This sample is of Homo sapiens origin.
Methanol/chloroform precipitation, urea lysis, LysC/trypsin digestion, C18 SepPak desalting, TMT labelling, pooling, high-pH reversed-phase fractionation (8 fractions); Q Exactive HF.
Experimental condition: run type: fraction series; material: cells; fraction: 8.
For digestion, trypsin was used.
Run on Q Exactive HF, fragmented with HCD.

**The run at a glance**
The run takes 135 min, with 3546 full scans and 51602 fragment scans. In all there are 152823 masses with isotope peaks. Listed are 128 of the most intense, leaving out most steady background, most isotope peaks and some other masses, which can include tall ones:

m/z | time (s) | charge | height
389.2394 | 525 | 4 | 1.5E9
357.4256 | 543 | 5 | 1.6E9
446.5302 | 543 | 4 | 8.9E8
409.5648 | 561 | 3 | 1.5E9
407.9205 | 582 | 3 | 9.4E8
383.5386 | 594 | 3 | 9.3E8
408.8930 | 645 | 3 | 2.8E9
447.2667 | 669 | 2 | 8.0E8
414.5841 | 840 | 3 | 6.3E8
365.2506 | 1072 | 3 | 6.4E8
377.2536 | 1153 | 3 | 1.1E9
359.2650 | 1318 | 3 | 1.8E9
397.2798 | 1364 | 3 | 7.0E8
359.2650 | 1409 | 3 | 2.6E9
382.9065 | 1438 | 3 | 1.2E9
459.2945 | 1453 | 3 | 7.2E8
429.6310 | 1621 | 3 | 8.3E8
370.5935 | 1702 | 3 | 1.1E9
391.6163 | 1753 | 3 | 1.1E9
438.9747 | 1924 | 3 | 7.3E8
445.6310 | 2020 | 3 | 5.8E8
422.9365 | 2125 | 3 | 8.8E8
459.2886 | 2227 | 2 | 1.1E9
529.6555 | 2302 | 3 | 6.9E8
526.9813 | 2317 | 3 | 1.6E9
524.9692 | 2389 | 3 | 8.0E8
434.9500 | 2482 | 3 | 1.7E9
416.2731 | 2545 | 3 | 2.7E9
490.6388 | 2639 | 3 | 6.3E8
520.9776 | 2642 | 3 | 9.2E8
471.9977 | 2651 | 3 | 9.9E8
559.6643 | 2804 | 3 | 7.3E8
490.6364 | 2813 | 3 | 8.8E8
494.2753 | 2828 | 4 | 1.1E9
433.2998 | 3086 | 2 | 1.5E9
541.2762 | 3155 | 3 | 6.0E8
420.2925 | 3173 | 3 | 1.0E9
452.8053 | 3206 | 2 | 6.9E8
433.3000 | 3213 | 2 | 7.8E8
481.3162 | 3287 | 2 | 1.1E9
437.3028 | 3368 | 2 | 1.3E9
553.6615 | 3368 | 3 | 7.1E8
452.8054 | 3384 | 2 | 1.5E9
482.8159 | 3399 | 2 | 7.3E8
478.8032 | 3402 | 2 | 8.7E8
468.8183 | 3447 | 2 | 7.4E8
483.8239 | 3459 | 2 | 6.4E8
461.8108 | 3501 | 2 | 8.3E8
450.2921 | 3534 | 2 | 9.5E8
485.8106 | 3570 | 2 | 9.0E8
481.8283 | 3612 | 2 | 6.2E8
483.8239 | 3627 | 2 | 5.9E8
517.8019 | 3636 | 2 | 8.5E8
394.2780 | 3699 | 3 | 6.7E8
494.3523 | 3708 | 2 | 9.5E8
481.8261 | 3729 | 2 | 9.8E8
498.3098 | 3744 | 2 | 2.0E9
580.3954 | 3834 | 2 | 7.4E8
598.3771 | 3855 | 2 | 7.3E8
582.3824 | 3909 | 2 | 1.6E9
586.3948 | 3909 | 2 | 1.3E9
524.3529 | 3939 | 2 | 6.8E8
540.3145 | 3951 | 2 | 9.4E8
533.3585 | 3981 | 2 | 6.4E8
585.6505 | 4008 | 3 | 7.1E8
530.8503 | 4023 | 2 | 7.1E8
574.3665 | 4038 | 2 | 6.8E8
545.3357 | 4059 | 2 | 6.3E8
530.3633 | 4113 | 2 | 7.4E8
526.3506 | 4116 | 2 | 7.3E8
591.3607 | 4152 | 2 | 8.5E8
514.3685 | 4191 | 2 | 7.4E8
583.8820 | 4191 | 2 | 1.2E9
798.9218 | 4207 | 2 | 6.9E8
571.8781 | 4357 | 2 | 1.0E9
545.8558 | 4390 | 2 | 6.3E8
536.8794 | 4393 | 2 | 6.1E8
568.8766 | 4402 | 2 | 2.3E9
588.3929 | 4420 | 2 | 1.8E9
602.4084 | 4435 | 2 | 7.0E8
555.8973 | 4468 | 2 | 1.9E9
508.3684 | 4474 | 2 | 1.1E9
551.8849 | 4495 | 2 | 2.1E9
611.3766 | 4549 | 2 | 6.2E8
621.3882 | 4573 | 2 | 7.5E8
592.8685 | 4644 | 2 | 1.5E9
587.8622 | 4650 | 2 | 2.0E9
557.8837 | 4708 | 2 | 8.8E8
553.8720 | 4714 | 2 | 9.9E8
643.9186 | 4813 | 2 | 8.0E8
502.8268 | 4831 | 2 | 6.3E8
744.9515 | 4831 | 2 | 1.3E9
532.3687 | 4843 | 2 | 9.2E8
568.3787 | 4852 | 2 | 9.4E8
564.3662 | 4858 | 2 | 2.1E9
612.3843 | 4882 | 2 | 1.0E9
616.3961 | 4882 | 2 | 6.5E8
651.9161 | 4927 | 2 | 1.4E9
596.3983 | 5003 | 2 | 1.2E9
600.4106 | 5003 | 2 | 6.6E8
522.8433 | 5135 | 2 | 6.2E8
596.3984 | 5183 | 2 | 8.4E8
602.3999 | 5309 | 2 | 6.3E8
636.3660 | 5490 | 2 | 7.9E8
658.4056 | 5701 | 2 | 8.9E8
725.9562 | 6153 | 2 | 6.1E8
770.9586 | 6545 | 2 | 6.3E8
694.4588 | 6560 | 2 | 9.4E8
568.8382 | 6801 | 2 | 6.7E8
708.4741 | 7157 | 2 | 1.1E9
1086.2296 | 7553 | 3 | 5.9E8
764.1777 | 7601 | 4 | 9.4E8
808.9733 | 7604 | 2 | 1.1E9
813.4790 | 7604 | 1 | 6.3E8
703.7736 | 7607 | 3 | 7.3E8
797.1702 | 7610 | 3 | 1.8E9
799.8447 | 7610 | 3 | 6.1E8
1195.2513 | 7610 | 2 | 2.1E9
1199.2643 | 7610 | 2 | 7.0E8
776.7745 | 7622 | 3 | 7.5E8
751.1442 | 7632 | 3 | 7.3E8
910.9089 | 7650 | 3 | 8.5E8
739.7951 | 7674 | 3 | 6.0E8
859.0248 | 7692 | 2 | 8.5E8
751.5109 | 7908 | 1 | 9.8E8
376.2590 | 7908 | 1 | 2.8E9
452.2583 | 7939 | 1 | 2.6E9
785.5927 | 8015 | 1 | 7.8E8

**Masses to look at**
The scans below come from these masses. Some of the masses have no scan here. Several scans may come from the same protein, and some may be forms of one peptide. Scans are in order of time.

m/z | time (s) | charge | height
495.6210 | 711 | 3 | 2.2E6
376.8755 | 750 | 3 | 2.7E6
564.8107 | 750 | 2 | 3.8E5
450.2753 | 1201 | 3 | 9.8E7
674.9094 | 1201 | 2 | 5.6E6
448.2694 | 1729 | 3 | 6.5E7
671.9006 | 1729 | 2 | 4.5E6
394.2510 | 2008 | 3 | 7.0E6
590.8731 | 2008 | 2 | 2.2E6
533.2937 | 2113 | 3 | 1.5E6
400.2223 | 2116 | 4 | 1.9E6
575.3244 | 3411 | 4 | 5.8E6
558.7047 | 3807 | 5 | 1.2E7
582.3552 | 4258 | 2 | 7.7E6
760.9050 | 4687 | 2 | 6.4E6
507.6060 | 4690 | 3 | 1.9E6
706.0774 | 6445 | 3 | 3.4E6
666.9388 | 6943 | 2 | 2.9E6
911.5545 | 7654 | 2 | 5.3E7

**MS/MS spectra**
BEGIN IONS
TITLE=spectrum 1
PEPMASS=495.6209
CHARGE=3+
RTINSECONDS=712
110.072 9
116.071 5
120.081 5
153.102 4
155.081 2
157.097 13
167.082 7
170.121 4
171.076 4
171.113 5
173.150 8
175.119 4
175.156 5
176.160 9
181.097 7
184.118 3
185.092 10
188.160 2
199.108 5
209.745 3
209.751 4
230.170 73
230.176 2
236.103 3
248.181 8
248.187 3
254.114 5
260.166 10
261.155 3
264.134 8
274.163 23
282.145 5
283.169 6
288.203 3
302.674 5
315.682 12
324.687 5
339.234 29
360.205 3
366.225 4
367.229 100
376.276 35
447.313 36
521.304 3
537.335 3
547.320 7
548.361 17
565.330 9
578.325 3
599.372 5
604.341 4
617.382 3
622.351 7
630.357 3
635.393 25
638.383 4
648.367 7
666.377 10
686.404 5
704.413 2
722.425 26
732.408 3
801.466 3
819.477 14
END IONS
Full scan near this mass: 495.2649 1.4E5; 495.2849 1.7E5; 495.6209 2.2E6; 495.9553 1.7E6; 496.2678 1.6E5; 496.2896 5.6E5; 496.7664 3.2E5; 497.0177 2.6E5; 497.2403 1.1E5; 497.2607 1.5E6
Possible identities: {"(+229.16)-HPTTPSSTAK(+229.16)": 0.99}
From: Bromodomain-containing protein 4 (BRD4, O60885)
What each peak is:
* 376.28 = y1
* 447.31 = y2
* 548.36 = y3
* 635.39 = y4
* 722.43 = y5
* 819.48 = y6
* 367.23 = b1
* 184.12 = b1++
* 565.33 = b3
* 283.17 = b3++
* 666.38 = b4
* 617.38 = y4-H2O
* 704.41 = y5-H2O
* 801.47 = y6-H2O
* 547.32 = b3-H2O
* 274.16 = b3-H2O++
* 648.37 = b4-H2O
* 324.69 = b4-H2O++
* 339.23 = a1
* 537.34 = a3
* 638.38 = a4
* 157.10 = internal PS-CO
* 167.08 = internal PS-H2O
* 171.11 = internal PT-CO
* 181.10 = internal PT-H2O
* 185.09 = internal PS
* 199.11 = internal PT
* 110.07 = immonium H
* 230.17 = intact tag

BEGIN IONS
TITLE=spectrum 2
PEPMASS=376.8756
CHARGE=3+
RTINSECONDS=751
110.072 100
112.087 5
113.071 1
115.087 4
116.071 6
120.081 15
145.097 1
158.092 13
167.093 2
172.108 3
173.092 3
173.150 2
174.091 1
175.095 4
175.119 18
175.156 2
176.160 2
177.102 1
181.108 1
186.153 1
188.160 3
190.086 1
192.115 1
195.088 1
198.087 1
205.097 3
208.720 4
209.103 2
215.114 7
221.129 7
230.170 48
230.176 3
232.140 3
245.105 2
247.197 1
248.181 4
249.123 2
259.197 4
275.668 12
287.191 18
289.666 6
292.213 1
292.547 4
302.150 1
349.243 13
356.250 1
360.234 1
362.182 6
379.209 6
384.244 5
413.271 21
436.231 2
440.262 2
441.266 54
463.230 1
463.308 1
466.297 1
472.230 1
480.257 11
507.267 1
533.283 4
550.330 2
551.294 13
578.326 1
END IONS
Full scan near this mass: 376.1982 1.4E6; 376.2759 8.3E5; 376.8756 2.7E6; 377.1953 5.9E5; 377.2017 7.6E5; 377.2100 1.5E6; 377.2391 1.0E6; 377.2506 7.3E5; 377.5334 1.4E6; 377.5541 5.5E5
Possible identities: {"(+229.16)-GPGHATFGR": 0.99}
From: Protein PRRC2B (PRRC2B, Q5JSZ5)
What each peak is:
* 175.12 = y1
* 232.14 = y2
* 379.21 = y3
* 480.26 = y4
* 551.29 = y5
* 287.19 = b1
* 384.24 = b2
* 441.27 = b3
* 578.33 = b4
* 289.67 = b4++
* 158.09 = y1-NH3
* 215.11 = y2-NH3
* 362.18 = y3-NH3
* 463.23 = y4-NH3
* 533.28 = y5-H2O
* 259.20 = a1
* 356.25 = a2
* 413.27 = a3
* 550.33 = a4
* 145.10 = internal AT-CO
* 167.09 = internal GH-CO
* 173.09 = internal AT
* 177.10 = internal FG-CO
* 181.11 = internal HA-CO
* 195.09 = internal GH
* 205.10 = internal FG
* 209.10 = internal HA
* 221.13 = internal TF-CO
* 249.12 = internal TF
* 110.07 = immonium H
* 112.09 = immonium R-NH3
* 120.08 = immonium F
* 230.17 = intact tag

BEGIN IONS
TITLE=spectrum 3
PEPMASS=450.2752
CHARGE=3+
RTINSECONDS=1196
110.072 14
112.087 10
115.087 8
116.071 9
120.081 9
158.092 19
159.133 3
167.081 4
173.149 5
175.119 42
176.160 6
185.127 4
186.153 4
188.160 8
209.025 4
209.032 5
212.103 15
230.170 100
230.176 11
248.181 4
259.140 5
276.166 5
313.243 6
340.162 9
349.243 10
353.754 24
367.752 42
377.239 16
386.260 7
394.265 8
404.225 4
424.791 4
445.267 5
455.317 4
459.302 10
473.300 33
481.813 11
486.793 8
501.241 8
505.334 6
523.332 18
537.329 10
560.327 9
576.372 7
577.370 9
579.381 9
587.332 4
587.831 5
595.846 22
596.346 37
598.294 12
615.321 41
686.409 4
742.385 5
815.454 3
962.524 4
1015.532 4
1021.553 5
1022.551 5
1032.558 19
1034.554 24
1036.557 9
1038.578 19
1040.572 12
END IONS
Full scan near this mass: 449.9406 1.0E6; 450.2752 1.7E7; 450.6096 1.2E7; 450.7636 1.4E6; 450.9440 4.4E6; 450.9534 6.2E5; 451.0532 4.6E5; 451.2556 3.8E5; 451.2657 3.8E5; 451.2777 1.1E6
Possible identities: {"(+229.16)-FK(+229.16)PNQTR": 0.99}
From: Diphosphoinositol polyphosphate phosphohydrolase 2 (NUDT4, Q9NZJ9) (or a close relative)
What each peak is:
* 175.12 = y1
* 276.17 = y2
* 404.23 = y3
* 615.32 = y5
* 486.79 = y6++
* 377.24 = b1
* 367.75 = b2++
* 473.30 = b4++
* 537.33 = b5++
* 158.09 = y1-NH3
* 259.14 = y2-NH3
* 501.24 = y4-NH3
* 598.29 = y5-NH3
* 349.24 = a1
* 340.16 = internal PNQ
* 112.09 = immonium R-NH3
* 120.08 = immonium F
* 230.17 = intact tag

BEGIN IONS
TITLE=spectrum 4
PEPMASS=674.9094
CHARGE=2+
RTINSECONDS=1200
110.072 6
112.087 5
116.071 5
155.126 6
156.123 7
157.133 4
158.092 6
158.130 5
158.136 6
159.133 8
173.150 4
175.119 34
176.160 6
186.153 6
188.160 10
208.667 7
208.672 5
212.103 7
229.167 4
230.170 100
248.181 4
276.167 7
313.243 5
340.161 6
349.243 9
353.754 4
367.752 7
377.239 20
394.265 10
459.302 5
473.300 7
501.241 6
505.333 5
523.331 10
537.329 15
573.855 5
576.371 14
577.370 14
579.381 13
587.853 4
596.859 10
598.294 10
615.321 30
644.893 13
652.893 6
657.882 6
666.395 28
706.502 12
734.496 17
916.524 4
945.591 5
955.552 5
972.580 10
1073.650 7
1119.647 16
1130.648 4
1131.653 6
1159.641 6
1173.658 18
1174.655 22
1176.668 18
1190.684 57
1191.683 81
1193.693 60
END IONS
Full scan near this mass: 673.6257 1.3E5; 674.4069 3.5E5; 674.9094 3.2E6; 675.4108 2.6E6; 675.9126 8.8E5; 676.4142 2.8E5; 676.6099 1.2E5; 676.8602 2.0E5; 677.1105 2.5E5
The same neutral mass as scan 3, in a different charge state and at about the same time. The peaks in common include scan 3's b1, b4++, b5++, y1, y2 and y5.
Possible identities: {"(+229.16)-FK(+229.16)PNQTR": 0.95}
From: Diphosphoinositol polyphosphate phosphohydrolase 2 (NUDT4, Q9NZJ9) (or a close relative)
What each peak is:
* 175.12 = y1
* 276.17 = y2
* 615.32 = y5
* 972.58 = y6
* 377.24 = b1
* 734.50 = b2
* 945.59 = b4
* 473.30 = b4++
* 1073.65 = b5
* 537.33 = b5++
* 587.85 = b6++
* 158.09 = y1-NH3
* 501.24 = y4-NH3
* 598.29 = y5-NH3
* 955.55 = y6-NH3
* 349.24 = a1
* 706.50 = a2
* 666.40 = prec-NH3++
* 340.16 = internal PNQ
* 112.09 = immonium R-NH3
* 230.17 = intact tag

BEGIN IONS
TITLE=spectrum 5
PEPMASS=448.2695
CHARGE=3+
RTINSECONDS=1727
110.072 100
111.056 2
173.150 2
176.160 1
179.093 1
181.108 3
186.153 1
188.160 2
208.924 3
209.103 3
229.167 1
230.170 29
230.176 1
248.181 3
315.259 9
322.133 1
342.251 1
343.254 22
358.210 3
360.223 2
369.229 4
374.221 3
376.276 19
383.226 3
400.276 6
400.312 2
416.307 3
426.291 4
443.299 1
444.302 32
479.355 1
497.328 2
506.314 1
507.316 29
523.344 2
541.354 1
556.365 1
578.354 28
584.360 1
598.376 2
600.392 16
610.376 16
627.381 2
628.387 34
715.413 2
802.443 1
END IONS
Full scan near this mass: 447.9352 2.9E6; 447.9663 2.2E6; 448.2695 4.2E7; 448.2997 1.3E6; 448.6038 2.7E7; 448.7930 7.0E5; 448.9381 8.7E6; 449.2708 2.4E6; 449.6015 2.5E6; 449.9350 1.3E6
Possible identities: {"(+229.16)-ITPSHAMK(+229.16)": 0.99}
From: U2 small nuclear ribonucleoprotein B'' (SNRPB2, P08579)
What each peak is:
* 376.28 = y1
* 507.32 = y2
* 578.35 = y3
* 715.41 = y4
* 358.21 = y4++
* 802.44 = y5
* 343.25 = b1
* 444.30 = b2
* 541.35 = b3
* 628.39 = b4
* 383.23 = b5++
* 426.29 = b2-H2O
* 523.34 = b3-H2O
* 610.38 = b4-H2O
* 374.22 = b5-H2O++
* 315.26 = a1
* 416.31 = a2
* 600.39 = a4
* 181.11 = internal HA-CO
* 209.10 = internal HA
* 110.07 = immonium H
* 230.17 = intact tag

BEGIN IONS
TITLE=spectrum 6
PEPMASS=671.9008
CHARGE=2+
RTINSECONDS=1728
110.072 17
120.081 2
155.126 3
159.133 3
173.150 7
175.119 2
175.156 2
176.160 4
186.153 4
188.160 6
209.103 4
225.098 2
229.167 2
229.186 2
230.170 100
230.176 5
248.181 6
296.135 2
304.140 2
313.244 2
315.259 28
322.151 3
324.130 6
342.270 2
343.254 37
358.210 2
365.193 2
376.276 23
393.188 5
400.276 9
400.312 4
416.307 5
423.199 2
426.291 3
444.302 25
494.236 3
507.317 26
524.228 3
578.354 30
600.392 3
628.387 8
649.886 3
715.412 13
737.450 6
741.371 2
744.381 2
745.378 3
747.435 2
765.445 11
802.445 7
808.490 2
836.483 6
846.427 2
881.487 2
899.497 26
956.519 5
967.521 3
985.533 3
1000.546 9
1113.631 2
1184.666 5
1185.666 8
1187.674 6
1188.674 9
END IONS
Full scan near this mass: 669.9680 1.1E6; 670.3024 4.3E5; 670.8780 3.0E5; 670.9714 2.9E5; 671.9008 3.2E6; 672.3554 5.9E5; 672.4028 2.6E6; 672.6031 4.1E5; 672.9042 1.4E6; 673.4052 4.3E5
Same neutral mass as scan 5, at another charge and at about the same time. The peaks in common include that scan's b2, b4, y1, y2, y3, y4, y4++ and y5.
Possible identities: {"(+229.16)-ITPSHAMK(+229.16)": 0.99}
From: U2 small nuclear ribonucleoprotein B'' (SNRPB2, P08579)
What each peak is:
* 376.28 = y1
* 507.32 = y2
* 578.35 = y3
* 715.41 = y4
* 358.21 = y4++
* 802.45 = y5
* 899.50 = y6
* 1000.55 = y7
* 343.25 = b1
* 444.30 = b2
* 628.39 = b4
* 765.45 = b5
* 836.48 = b6
* 967.52 = b7
* 881.49 = y6-H2O
* 426.29 = b2-H2O
* 747.44 = b5-H2O
* 315.26 = a1
* 416.31 = a2
* 600.39 = a4
* 737.45 = a5
* 808.49 = a6
* 209.10 = internal HA
* 225.10 = internal SH
* 296.14 = internal SHA
* 304.14 = internal PSH-H2O
* 322.15 = internal PSH
* 393.19 = internal PSHA
* 423.20 = internal TPSH
* 524.23 = internal PSHAM
* 110.07 = immonium H
* 230.17 = intact tag

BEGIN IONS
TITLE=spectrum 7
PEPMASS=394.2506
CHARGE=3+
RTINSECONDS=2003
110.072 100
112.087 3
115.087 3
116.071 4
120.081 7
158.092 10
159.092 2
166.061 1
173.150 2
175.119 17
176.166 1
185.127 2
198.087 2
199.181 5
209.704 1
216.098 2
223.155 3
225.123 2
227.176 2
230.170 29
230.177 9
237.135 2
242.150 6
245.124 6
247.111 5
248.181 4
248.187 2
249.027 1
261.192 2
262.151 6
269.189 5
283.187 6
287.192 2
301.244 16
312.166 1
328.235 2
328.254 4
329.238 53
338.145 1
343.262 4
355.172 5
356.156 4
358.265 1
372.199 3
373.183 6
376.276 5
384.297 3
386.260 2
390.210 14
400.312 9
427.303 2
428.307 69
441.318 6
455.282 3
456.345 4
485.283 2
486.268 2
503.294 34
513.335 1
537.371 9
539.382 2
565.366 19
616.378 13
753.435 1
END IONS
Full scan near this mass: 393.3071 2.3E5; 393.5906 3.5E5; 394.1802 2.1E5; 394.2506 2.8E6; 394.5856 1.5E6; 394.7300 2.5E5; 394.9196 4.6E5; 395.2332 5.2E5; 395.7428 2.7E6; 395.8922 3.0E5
Possible identities: {"(+229.16)-VVHIIQSR": 0.99}
From: Bromodomain-containing protein 4 (BRD4, O60885) (or a close relative)
What each peak is:
* 175.12 = y1
* 262.15 = y2
* 390.21 = y3
* 503.29 = y4
* 616.38 = y5
* 753.44 = y6
* 329.24 = b1
* 428.31 = b2
* 565.37 = b3
* 283.19 = b3++
* 158.09 = y1-NH3
* 245.12 = y2-NH3
* 372.20 = y3-H2O
* 373.18 = y3-NH3
* 485.28 = y4-H2O
* 486.27 = y4-NH3
* 301.24 = a1
* 400.31 = a2
* 537.37 = a3
* 198.09 = internal QS-H2O
* 199.18 = internal II-CO
* 216.10 = internal QS
* 227.18 = internal II
* 237.14 = internal VH
* 242.15 = internal IQ
* 110.07 = immonium H
* 112.09 = immonium R-NH3
* 230.17 = intact tag

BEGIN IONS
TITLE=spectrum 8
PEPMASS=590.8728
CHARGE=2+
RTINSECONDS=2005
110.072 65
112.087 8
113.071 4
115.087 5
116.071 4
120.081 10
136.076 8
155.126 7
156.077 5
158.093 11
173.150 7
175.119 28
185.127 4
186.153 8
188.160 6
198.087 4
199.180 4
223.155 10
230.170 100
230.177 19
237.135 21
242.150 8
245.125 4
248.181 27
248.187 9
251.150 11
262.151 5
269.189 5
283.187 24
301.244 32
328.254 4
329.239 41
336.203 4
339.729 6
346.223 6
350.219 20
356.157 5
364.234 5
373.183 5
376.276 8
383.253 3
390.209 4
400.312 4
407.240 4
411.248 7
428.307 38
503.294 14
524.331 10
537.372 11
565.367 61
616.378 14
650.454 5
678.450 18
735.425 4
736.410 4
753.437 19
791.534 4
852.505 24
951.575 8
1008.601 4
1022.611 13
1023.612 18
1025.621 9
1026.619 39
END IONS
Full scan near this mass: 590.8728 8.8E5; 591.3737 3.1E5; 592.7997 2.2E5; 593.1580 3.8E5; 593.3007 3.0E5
Same neutral mass as scan 7, in a different charge state and at about the same time. The peaks in common include that scan's b2, b3, y1, y2, y3, y4, y5 and y6.
Possible identities: {"(+229.16)-VVHIIQSR": 0.99}
From: Bromodomain-containing protein 4 (BRD4, O60885) (or a close relative)
What each peak is:
* 175.12 = y1
* 262.15 = y2
* 390.21 = y3
* 503.29 = y4
* 616.38 = y5
* 753.44 = y6
* 852.51 = y7
* 329.24 = b1
* 428.31 = b2
* 565.37 = b3
* 678.45 = b4
* 339.73 = b4++
* 791.53 = b5
* 158.09 = y1-NH3
* 245.13 = y2-NH3
* 373.18 = y3-NH3
* 735.43 = y6-H2O
* 736.41 = y6-NH3
* 301.24 = a1
* 400.31 = a2
* 537.37 = a3
* 650.45 = a4
* 223.16 = internal HI-CO
* 237.14 = internal VH
* 242.15 = internal IQ
* 251.15 = internal HI
* 350.22 = internal VHI
* 364.23 = internal HII
* 110.07 = immonium H
* 112.09 = immonium R-NH3
* 230.17 = intact tag

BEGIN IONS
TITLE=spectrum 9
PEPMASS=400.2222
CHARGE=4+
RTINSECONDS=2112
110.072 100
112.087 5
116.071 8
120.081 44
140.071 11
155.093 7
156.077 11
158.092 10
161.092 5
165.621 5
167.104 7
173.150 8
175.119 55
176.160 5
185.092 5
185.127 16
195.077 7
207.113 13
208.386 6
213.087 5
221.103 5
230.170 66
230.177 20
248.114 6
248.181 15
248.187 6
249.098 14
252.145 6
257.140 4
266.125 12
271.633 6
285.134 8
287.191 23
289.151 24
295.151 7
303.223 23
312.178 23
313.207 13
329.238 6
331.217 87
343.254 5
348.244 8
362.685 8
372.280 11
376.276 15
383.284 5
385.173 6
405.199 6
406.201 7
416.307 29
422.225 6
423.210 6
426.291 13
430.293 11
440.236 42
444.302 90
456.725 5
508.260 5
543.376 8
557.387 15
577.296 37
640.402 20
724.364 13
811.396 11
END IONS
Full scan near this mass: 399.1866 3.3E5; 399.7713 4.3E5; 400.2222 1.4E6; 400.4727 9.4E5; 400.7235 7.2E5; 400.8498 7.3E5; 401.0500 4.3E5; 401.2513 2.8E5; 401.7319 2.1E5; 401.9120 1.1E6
Possible identities: {"(+229.16)-TILETSFHQHR": 0.99}
From: Cytospin-B (SPECC1, Q5M775)
What each peak is:
* 175.12 = y1
* 312.18 = y2
* 440.24 = y3
* 577.30 = y4
* 289.15 = y4++
* 724.36 = y5
* 362.69 = y5++
* 811.40 = y6
* 406.20 = y6++
* 456.73 = y7++
* 331.22 = b1
* 444.30 = b2
* 557.39 = b3
* 158.09 = y1-NH3
* 295.15 = y2-NH3
* 422.23 = y3-H2O
* 423.21 = y3-NH3
* 426.29 = b2-H2O
* 303.22 = a1
* 416.31 = a2
* 257.14 = internal FH-CO
* 266.13 = internal HQ
* 285.13 = internal FH
* 110.07 = immonium H
* 112.09 = immonium R-NH3
* 120.08 = immonium F
* 230.17 = intact tag

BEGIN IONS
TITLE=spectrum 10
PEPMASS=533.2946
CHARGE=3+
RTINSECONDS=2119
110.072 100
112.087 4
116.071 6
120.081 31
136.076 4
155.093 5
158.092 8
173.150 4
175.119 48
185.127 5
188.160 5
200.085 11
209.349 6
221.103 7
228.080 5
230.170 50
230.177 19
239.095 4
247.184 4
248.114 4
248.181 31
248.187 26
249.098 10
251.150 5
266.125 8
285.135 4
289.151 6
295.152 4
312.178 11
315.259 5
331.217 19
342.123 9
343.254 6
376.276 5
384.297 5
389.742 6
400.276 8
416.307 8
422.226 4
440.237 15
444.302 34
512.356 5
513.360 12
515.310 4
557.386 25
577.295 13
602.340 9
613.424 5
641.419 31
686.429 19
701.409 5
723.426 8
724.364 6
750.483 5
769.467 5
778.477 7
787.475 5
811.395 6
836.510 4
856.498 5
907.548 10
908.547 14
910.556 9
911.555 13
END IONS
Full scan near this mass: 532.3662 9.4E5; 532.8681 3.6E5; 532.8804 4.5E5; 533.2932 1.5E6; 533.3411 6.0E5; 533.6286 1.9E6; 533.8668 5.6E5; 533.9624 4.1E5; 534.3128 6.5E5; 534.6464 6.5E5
Same neutral mass as scan 9, at another charge and at about the same time. Recurring here: scan 9's b3, y1, y2, y3, y4, y4++, y5 and y6.
Possible identities: {"(+229.16)-TILETSFHQHR": 0.99}
From: Cytospin-B (SPECC1, Q5M775)
What each peak is:
* 175.12 = y1
* 312.18 = y2
* 440.24 = y3
* 577.30 = y4
* 289.15 = y4++
* 724.36 = y5
* 811.40 = y6
* 331.22 = b1
* 444.30 = b2
* 557.39 = b3
* 686.43 = b4
* 787.48 = b5
* 158.09 = y1-NH3
* 295.15 = y2-NH3
* 422.23 = y3-H2O
* 769.47 = b5-H2O
* 856.50 = b6-H2O
* 416.31 = a2
* 266.13 = internal HQ
* 285.14 = internal FH
* 110.07 = immonium H
* 112.09 = immonium R-NH3
* 120.08 = immonium F
* 230.17 = intact tag

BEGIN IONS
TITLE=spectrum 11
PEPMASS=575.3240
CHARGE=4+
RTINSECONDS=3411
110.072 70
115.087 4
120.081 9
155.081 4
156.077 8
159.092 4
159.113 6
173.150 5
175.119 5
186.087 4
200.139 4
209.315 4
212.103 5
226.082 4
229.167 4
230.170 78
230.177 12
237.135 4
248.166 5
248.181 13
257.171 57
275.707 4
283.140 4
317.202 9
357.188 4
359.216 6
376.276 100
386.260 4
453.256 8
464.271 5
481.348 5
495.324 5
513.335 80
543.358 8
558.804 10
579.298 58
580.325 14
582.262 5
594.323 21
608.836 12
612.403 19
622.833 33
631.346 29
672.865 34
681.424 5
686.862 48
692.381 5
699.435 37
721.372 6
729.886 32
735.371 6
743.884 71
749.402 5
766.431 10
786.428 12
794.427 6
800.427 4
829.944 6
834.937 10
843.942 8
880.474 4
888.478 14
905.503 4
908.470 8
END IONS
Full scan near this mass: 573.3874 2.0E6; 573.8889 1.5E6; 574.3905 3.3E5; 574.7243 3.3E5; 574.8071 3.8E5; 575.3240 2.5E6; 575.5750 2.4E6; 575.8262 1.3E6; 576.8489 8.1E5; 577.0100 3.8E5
Possible identities: {"(+229.16)-SFDLGRPGGAGQNISVHK(+229.16)": 0.99}
From: Cytospin-B (SPECC1, Q5M775)
What each peak is:
* 376.28 = y1
* 513.34 = y2
* 257.17 = y2++
* 612.40 = y3
* 699.44 = y4
* 317.20 = b1
* 464.27 = b2
* 579.30 = b3
* 692.38 = b4
* 749.40 = b5
* 905.50 = b6
* 453.26 = b6++
* 558.80 = b9++
* 594.32 = b10++
* 622.83 = b11++
* 686.86 = b12++
* 743.88 = b13++
* 800.43 = b14++
* 843.94 = b15++
* 495.32 = y2-H2O
* 681.42 = y4-H2O
* 766.43 = y13-H2O++
* 888.48 = b6-NH3
* 735.37 = b13-NH3++
* 834.94 = b15-H2O++
* 155.08 = internal PG
* 186.09 = internal GQ
* 212.10 = internal PGG
* 237.14 = internal VH
* 283.14 = internal PGGA
* 110.07 = immonium H
* 120.08 = immonium F
* 230.17 = intact tag

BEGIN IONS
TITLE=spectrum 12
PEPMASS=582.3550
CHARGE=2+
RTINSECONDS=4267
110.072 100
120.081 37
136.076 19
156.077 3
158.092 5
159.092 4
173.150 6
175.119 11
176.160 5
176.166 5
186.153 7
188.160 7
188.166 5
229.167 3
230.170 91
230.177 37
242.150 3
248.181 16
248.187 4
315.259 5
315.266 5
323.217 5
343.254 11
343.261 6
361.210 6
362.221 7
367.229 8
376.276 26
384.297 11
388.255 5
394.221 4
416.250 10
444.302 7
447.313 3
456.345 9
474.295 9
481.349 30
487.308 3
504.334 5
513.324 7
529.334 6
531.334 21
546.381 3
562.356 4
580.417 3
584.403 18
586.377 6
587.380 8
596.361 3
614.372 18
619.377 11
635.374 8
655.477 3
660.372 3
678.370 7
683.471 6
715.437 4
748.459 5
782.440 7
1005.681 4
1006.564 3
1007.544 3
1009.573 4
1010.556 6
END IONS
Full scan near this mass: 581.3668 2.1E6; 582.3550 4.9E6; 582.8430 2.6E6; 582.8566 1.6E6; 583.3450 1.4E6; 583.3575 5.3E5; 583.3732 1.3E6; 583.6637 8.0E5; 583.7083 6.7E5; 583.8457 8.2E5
Possible identities: {"(+229.16)-TLSEAGK(+229.16)": 0.40, "another sequence or form": 0.60}
From: Plastin-3 (PLS3, P13797), if the peptide is right
What each peak is:
* 376.28 = y1
* 504.33 = y3
* 444.30 = b2
* 531.33 = b3
* 660.37 = b4
* 487.31 = y3-NH3
* 513.32 = b3-H2O
* 230.17 = intact tag

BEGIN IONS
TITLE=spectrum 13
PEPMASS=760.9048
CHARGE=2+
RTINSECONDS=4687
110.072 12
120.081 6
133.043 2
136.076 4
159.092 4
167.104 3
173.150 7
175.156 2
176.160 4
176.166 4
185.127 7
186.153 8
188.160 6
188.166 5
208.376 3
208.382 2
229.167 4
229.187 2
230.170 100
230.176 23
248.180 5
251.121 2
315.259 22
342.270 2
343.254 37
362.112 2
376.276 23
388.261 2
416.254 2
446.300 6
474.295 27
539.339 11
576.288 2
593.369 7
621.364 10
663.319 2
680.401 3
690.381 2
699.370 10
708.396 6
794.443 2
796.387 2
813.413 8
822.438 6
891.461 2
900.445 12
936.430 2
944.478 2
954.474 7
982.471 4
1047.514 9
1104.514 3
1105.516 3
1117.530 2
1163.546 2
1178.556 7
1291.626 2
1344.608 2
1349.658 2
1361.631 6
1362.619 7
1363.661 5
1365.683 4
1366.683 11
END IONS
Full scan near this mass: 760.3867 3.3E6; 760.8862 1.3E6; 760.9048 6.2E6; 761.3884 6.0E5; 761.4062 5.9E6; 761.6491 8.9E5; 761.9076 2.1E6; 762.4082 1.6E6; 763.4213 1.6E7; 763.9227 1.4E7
Possible identities: {"(+229.16)-LMFSNC(+57.02)YK(+229.16)": 0.99}
From: Bromodomain-containing protein 4 (BRD4, O60885) (or a close relative)
What each peak is:
* 376.28 = y1
* 539.34 = y2
* 699.37 = y3
* 813.41 = y4
* 900.45 = y5
* 1047.51 = y6
* 1178.56 = y7
* 343.25 = b1
* 474.30 = b2
* 621.36 = b3
* 708.40 = b4
* 822.44 = b5
* 982.47 = b6
* 796.39 = y4-NH3
* 690.38 = b4-H2O
* 315.26 = a1
* 446.30 = a2
* 593.37 = a3
* 680.40 = a4
* 794.44 = a5
* 954.47 = a6
* 362.11 = internal SNC(+57.02)
* 120.08 = immonium F
* 133.04 = immonium C(cam)
* 136.08 = immonium Y
* 230.17 = intact tag

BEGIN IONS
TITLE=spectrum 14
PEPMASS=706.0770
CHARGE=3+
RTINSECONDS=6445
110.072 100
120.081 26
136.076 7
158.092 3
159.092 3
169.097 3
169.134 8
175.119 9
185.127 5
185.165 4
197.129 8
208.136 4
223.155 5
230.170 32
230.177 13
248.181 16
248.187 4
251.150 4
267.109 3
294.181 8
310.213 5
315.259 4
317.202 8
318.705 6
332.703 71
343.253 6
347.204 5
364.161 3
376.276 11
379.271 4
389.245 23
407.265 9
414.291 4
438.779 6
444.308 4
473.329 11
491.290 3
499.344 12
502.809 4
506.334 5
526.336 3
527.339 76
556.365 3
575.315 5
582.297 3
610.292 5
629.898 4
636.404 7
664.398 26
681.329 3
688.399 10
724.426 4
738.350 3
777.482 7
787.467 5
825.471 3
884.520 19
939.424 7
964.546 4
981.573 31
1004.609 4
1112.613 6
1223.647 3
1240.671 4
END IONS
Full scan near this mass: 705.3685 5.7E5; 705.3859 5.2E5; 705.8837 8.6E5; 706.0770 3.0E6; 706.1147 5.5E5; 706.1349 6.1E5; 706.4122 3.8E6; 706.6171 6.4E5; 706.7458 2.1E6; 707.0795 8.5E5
Possible identities: {"(+229.16)-SPLHLVQMPPVIVETAR": 0.99}
From: Phosphatidylinositol 4-kinase type 2-alpha (PI4K2A, Q9BTU6)
What each peak is:
* 175.12 = y1
* 347.20 = y3
* 575.32 = y5
* 688.40 = y6
* 787.47 = y7
* 884.52 = y8
* 981.57 = y9
* 491.29 = y9++
* 1112.61 = y10
* 1240.67 = y11
* 317.20 = b1
* 527.34 = b3
* 664.40 = b4
* 332.70 = b4++
* 777.48 = b5
* 389.25 = b5++
* 438.78 = b6++
* 1004.61 = b7
* 502.81 = b7++
* 158.09 = y1-NH3
* 964.55 = y9-NH3
* 1223.65 = y11-NH3
* 499.34 = a3
* 636.40 = a4
* 169.13 = internal PV-CO
* 197.13 = internal PV
* 223.16 = internal LH-CO
* 251.15 = internal LH
* 294.18 = internal PPV
* 310.21 = internal PVI
* 407.27 = internal PPVI
* 506.33 = internal PPVIV
* 110.07 = immonium H
* 230.17 = intact tag

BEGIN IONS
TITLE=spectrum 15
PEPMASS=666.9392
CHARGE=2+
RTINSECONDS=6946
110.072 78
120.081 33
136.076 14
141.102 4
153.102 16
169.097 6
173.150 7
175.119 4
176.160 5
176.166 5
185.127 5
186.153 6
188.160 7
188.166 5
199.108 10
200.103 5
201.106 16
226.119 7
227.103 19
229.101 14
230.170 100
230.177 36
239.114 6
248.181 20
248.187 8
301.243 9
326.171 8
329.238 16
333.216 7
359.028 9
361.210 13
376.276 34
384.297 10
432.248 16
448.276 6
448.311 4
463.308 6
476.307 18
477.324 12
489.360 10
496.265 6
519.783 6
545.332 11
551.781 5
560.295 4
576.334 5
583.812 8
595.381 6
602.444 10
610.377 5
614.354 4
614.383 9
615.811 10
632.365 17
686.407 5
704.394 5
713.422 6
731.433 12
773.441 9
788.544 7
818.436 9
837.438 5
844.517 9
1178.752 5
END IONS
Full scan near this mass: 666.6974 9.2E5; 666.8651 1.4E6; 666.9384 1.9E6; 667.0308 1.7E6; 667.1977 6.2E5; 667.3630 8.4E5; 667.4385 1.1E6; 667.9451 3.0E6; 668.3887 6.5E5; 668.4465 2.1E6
Possible identities: {"(+229.16)-MALSVLLK(+229.16)": 0.99}
From: Protein MON2 homolog (MON2, Q7Z3U7)
What each peak is:
* 376.28 = y1
* 489.36 = y2
* 602.44 = y3
* 788.54 = y5
* 361.21 = b1
* 432.25 = b2
* 545.33 = b3
* 632.37 = b4
* 731.43 = b5
* 844.52 = b6
* 614.35 = b4-H2O
* 713.42 = b5-H2O
* 333.22 = a1
* 230.17 = intact tag

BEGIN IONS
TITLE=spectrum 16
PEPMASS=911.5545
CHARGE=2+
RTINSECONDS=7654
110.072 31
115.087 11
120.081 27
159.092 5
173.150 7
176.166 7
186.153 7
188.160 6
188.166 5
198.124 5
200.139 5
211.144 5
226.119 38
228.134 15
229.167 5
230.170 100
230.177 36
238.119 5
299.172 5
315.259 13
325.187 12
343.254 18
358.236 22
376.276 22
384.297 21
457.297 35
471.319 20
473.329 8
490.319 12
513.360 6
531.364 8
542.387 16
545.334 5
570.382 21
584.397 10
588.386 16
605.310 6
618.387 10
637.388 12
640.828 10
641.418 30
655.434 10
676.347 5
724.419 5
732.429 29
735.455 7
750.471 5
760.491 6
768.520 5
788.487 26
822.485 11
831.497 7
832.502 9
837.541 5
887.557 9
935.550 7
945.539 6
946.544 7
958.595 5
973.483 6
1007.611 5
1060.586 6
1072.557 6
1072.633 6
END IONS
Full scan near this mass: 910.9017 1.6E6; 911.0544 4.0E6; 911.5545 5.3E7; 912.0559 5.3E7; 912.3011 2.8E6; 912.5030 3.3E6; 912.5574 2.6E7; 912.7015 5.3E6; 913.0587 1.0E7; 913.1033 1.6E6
Possible identities: {"(+229.16)-LNLAFVANLFNK(+229.16)": 0.99}
From: Plastin-3 (PLS3, P13797)
What each peak is:
* 376.28 = y1
* 490.32 = y2
* 637.39 = y3
* 750.47 = y4
* 935.55 = y6
* 343.25 = b1
* 457.30 = b2
* 570.38 = b3
* 641.42 = b4
* 788.49 = b5
* 887.56 = b6
* 958.60 = b7
* 1072.63 = b8
* 315.26 = a1
* 542.39 = a3
* 760.49 = a5
* 299.17 = internal NLA
* 120.08 = immonium F
* 230.17 = intact tag

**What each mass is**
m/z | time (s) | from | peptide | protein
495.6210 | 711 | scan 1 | (+229.16)-HPTTPSSTAK(+229.16) | BRD4
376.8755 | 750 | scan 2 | (+229.16)-GPGHATFGR | PRRC2B
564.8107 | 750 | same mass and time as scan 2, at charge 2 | (+229.16)-GPGHATFGR | PRRC2B
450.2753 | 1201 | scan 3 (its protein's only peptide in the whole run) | (+229.16)-FK(+229.16)PNQTR | NUDT4 (or a close relative) (rests on one peptide)
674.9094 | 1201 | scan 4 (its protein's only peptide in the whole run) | (+229.16)-FK(+229.16)PNQTR | NUDT4 (or a close relative) (rests on one peptide)
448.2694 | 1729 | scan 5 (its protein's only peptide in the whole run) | (+229.16)-ITPSHAMK(+229.16) | SNRPB2 (rests on one peptide)
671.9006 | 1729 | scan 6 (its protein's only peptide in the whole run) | (+229.16)-ITPSHAMK(+229.16) | SNRPB2 (rests on one peptide)
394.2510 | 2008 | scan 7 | (+229.16)-VVHIIQSR | BRD4 (or a close relative)
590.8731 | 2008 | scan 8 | (+229.16)-VVHIIQSR | BRD4 (or a close relative)
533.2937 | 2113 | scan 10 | (+229.16)-TILETSFHQHR | SPECC1
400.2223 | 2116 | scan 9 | (+229.16)-TILETSFHQHR | SPECC1
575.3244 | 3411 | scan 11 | (+229.16)-SFDLGRPGGAGQNISVHK(+229.16) | SPECC1
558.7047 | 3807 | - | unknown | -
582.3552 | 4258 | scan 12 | (+229.16)-TLSEAGK(+229.16) (only a guess) | PLS3, if the peptide is right
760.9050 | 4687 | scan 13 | (+229.16)-LMFSNC(+57.02)YK(+229.16) | BRD4 (or a close relative)
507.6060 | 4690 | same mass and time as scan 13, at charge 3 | (+229.16)-LMFSNC(+57.02)YK(+229.16) | BRD4 (or a close relative)
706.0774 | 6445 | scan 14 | (+229.16)-SPLHLVQMPPVIVETAR | PI4K2A
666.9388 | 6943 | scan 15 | (+229.16)-MALSVLLK(+229.16) | MON2
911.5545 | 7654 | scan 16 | (+229.16)-LNLAFVANLFNK(+229.16) | PLS3

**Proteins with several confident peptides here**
- Scans 1, 7, 8 and 13: 3 peptides of Bromodomain-containing protein 4 (BRD4, O60885). These scans cover residues 424-431, 633-640 and 1209-1218 of its 1362 residues. 2 of the peptides could also come from a close relative.
- Scans 9, 10 and 11: 2 peptides of Cytospin-B (SPECC1, Q5M775). These scans cover residues 420-430 and 826-843 of its 1068 residues.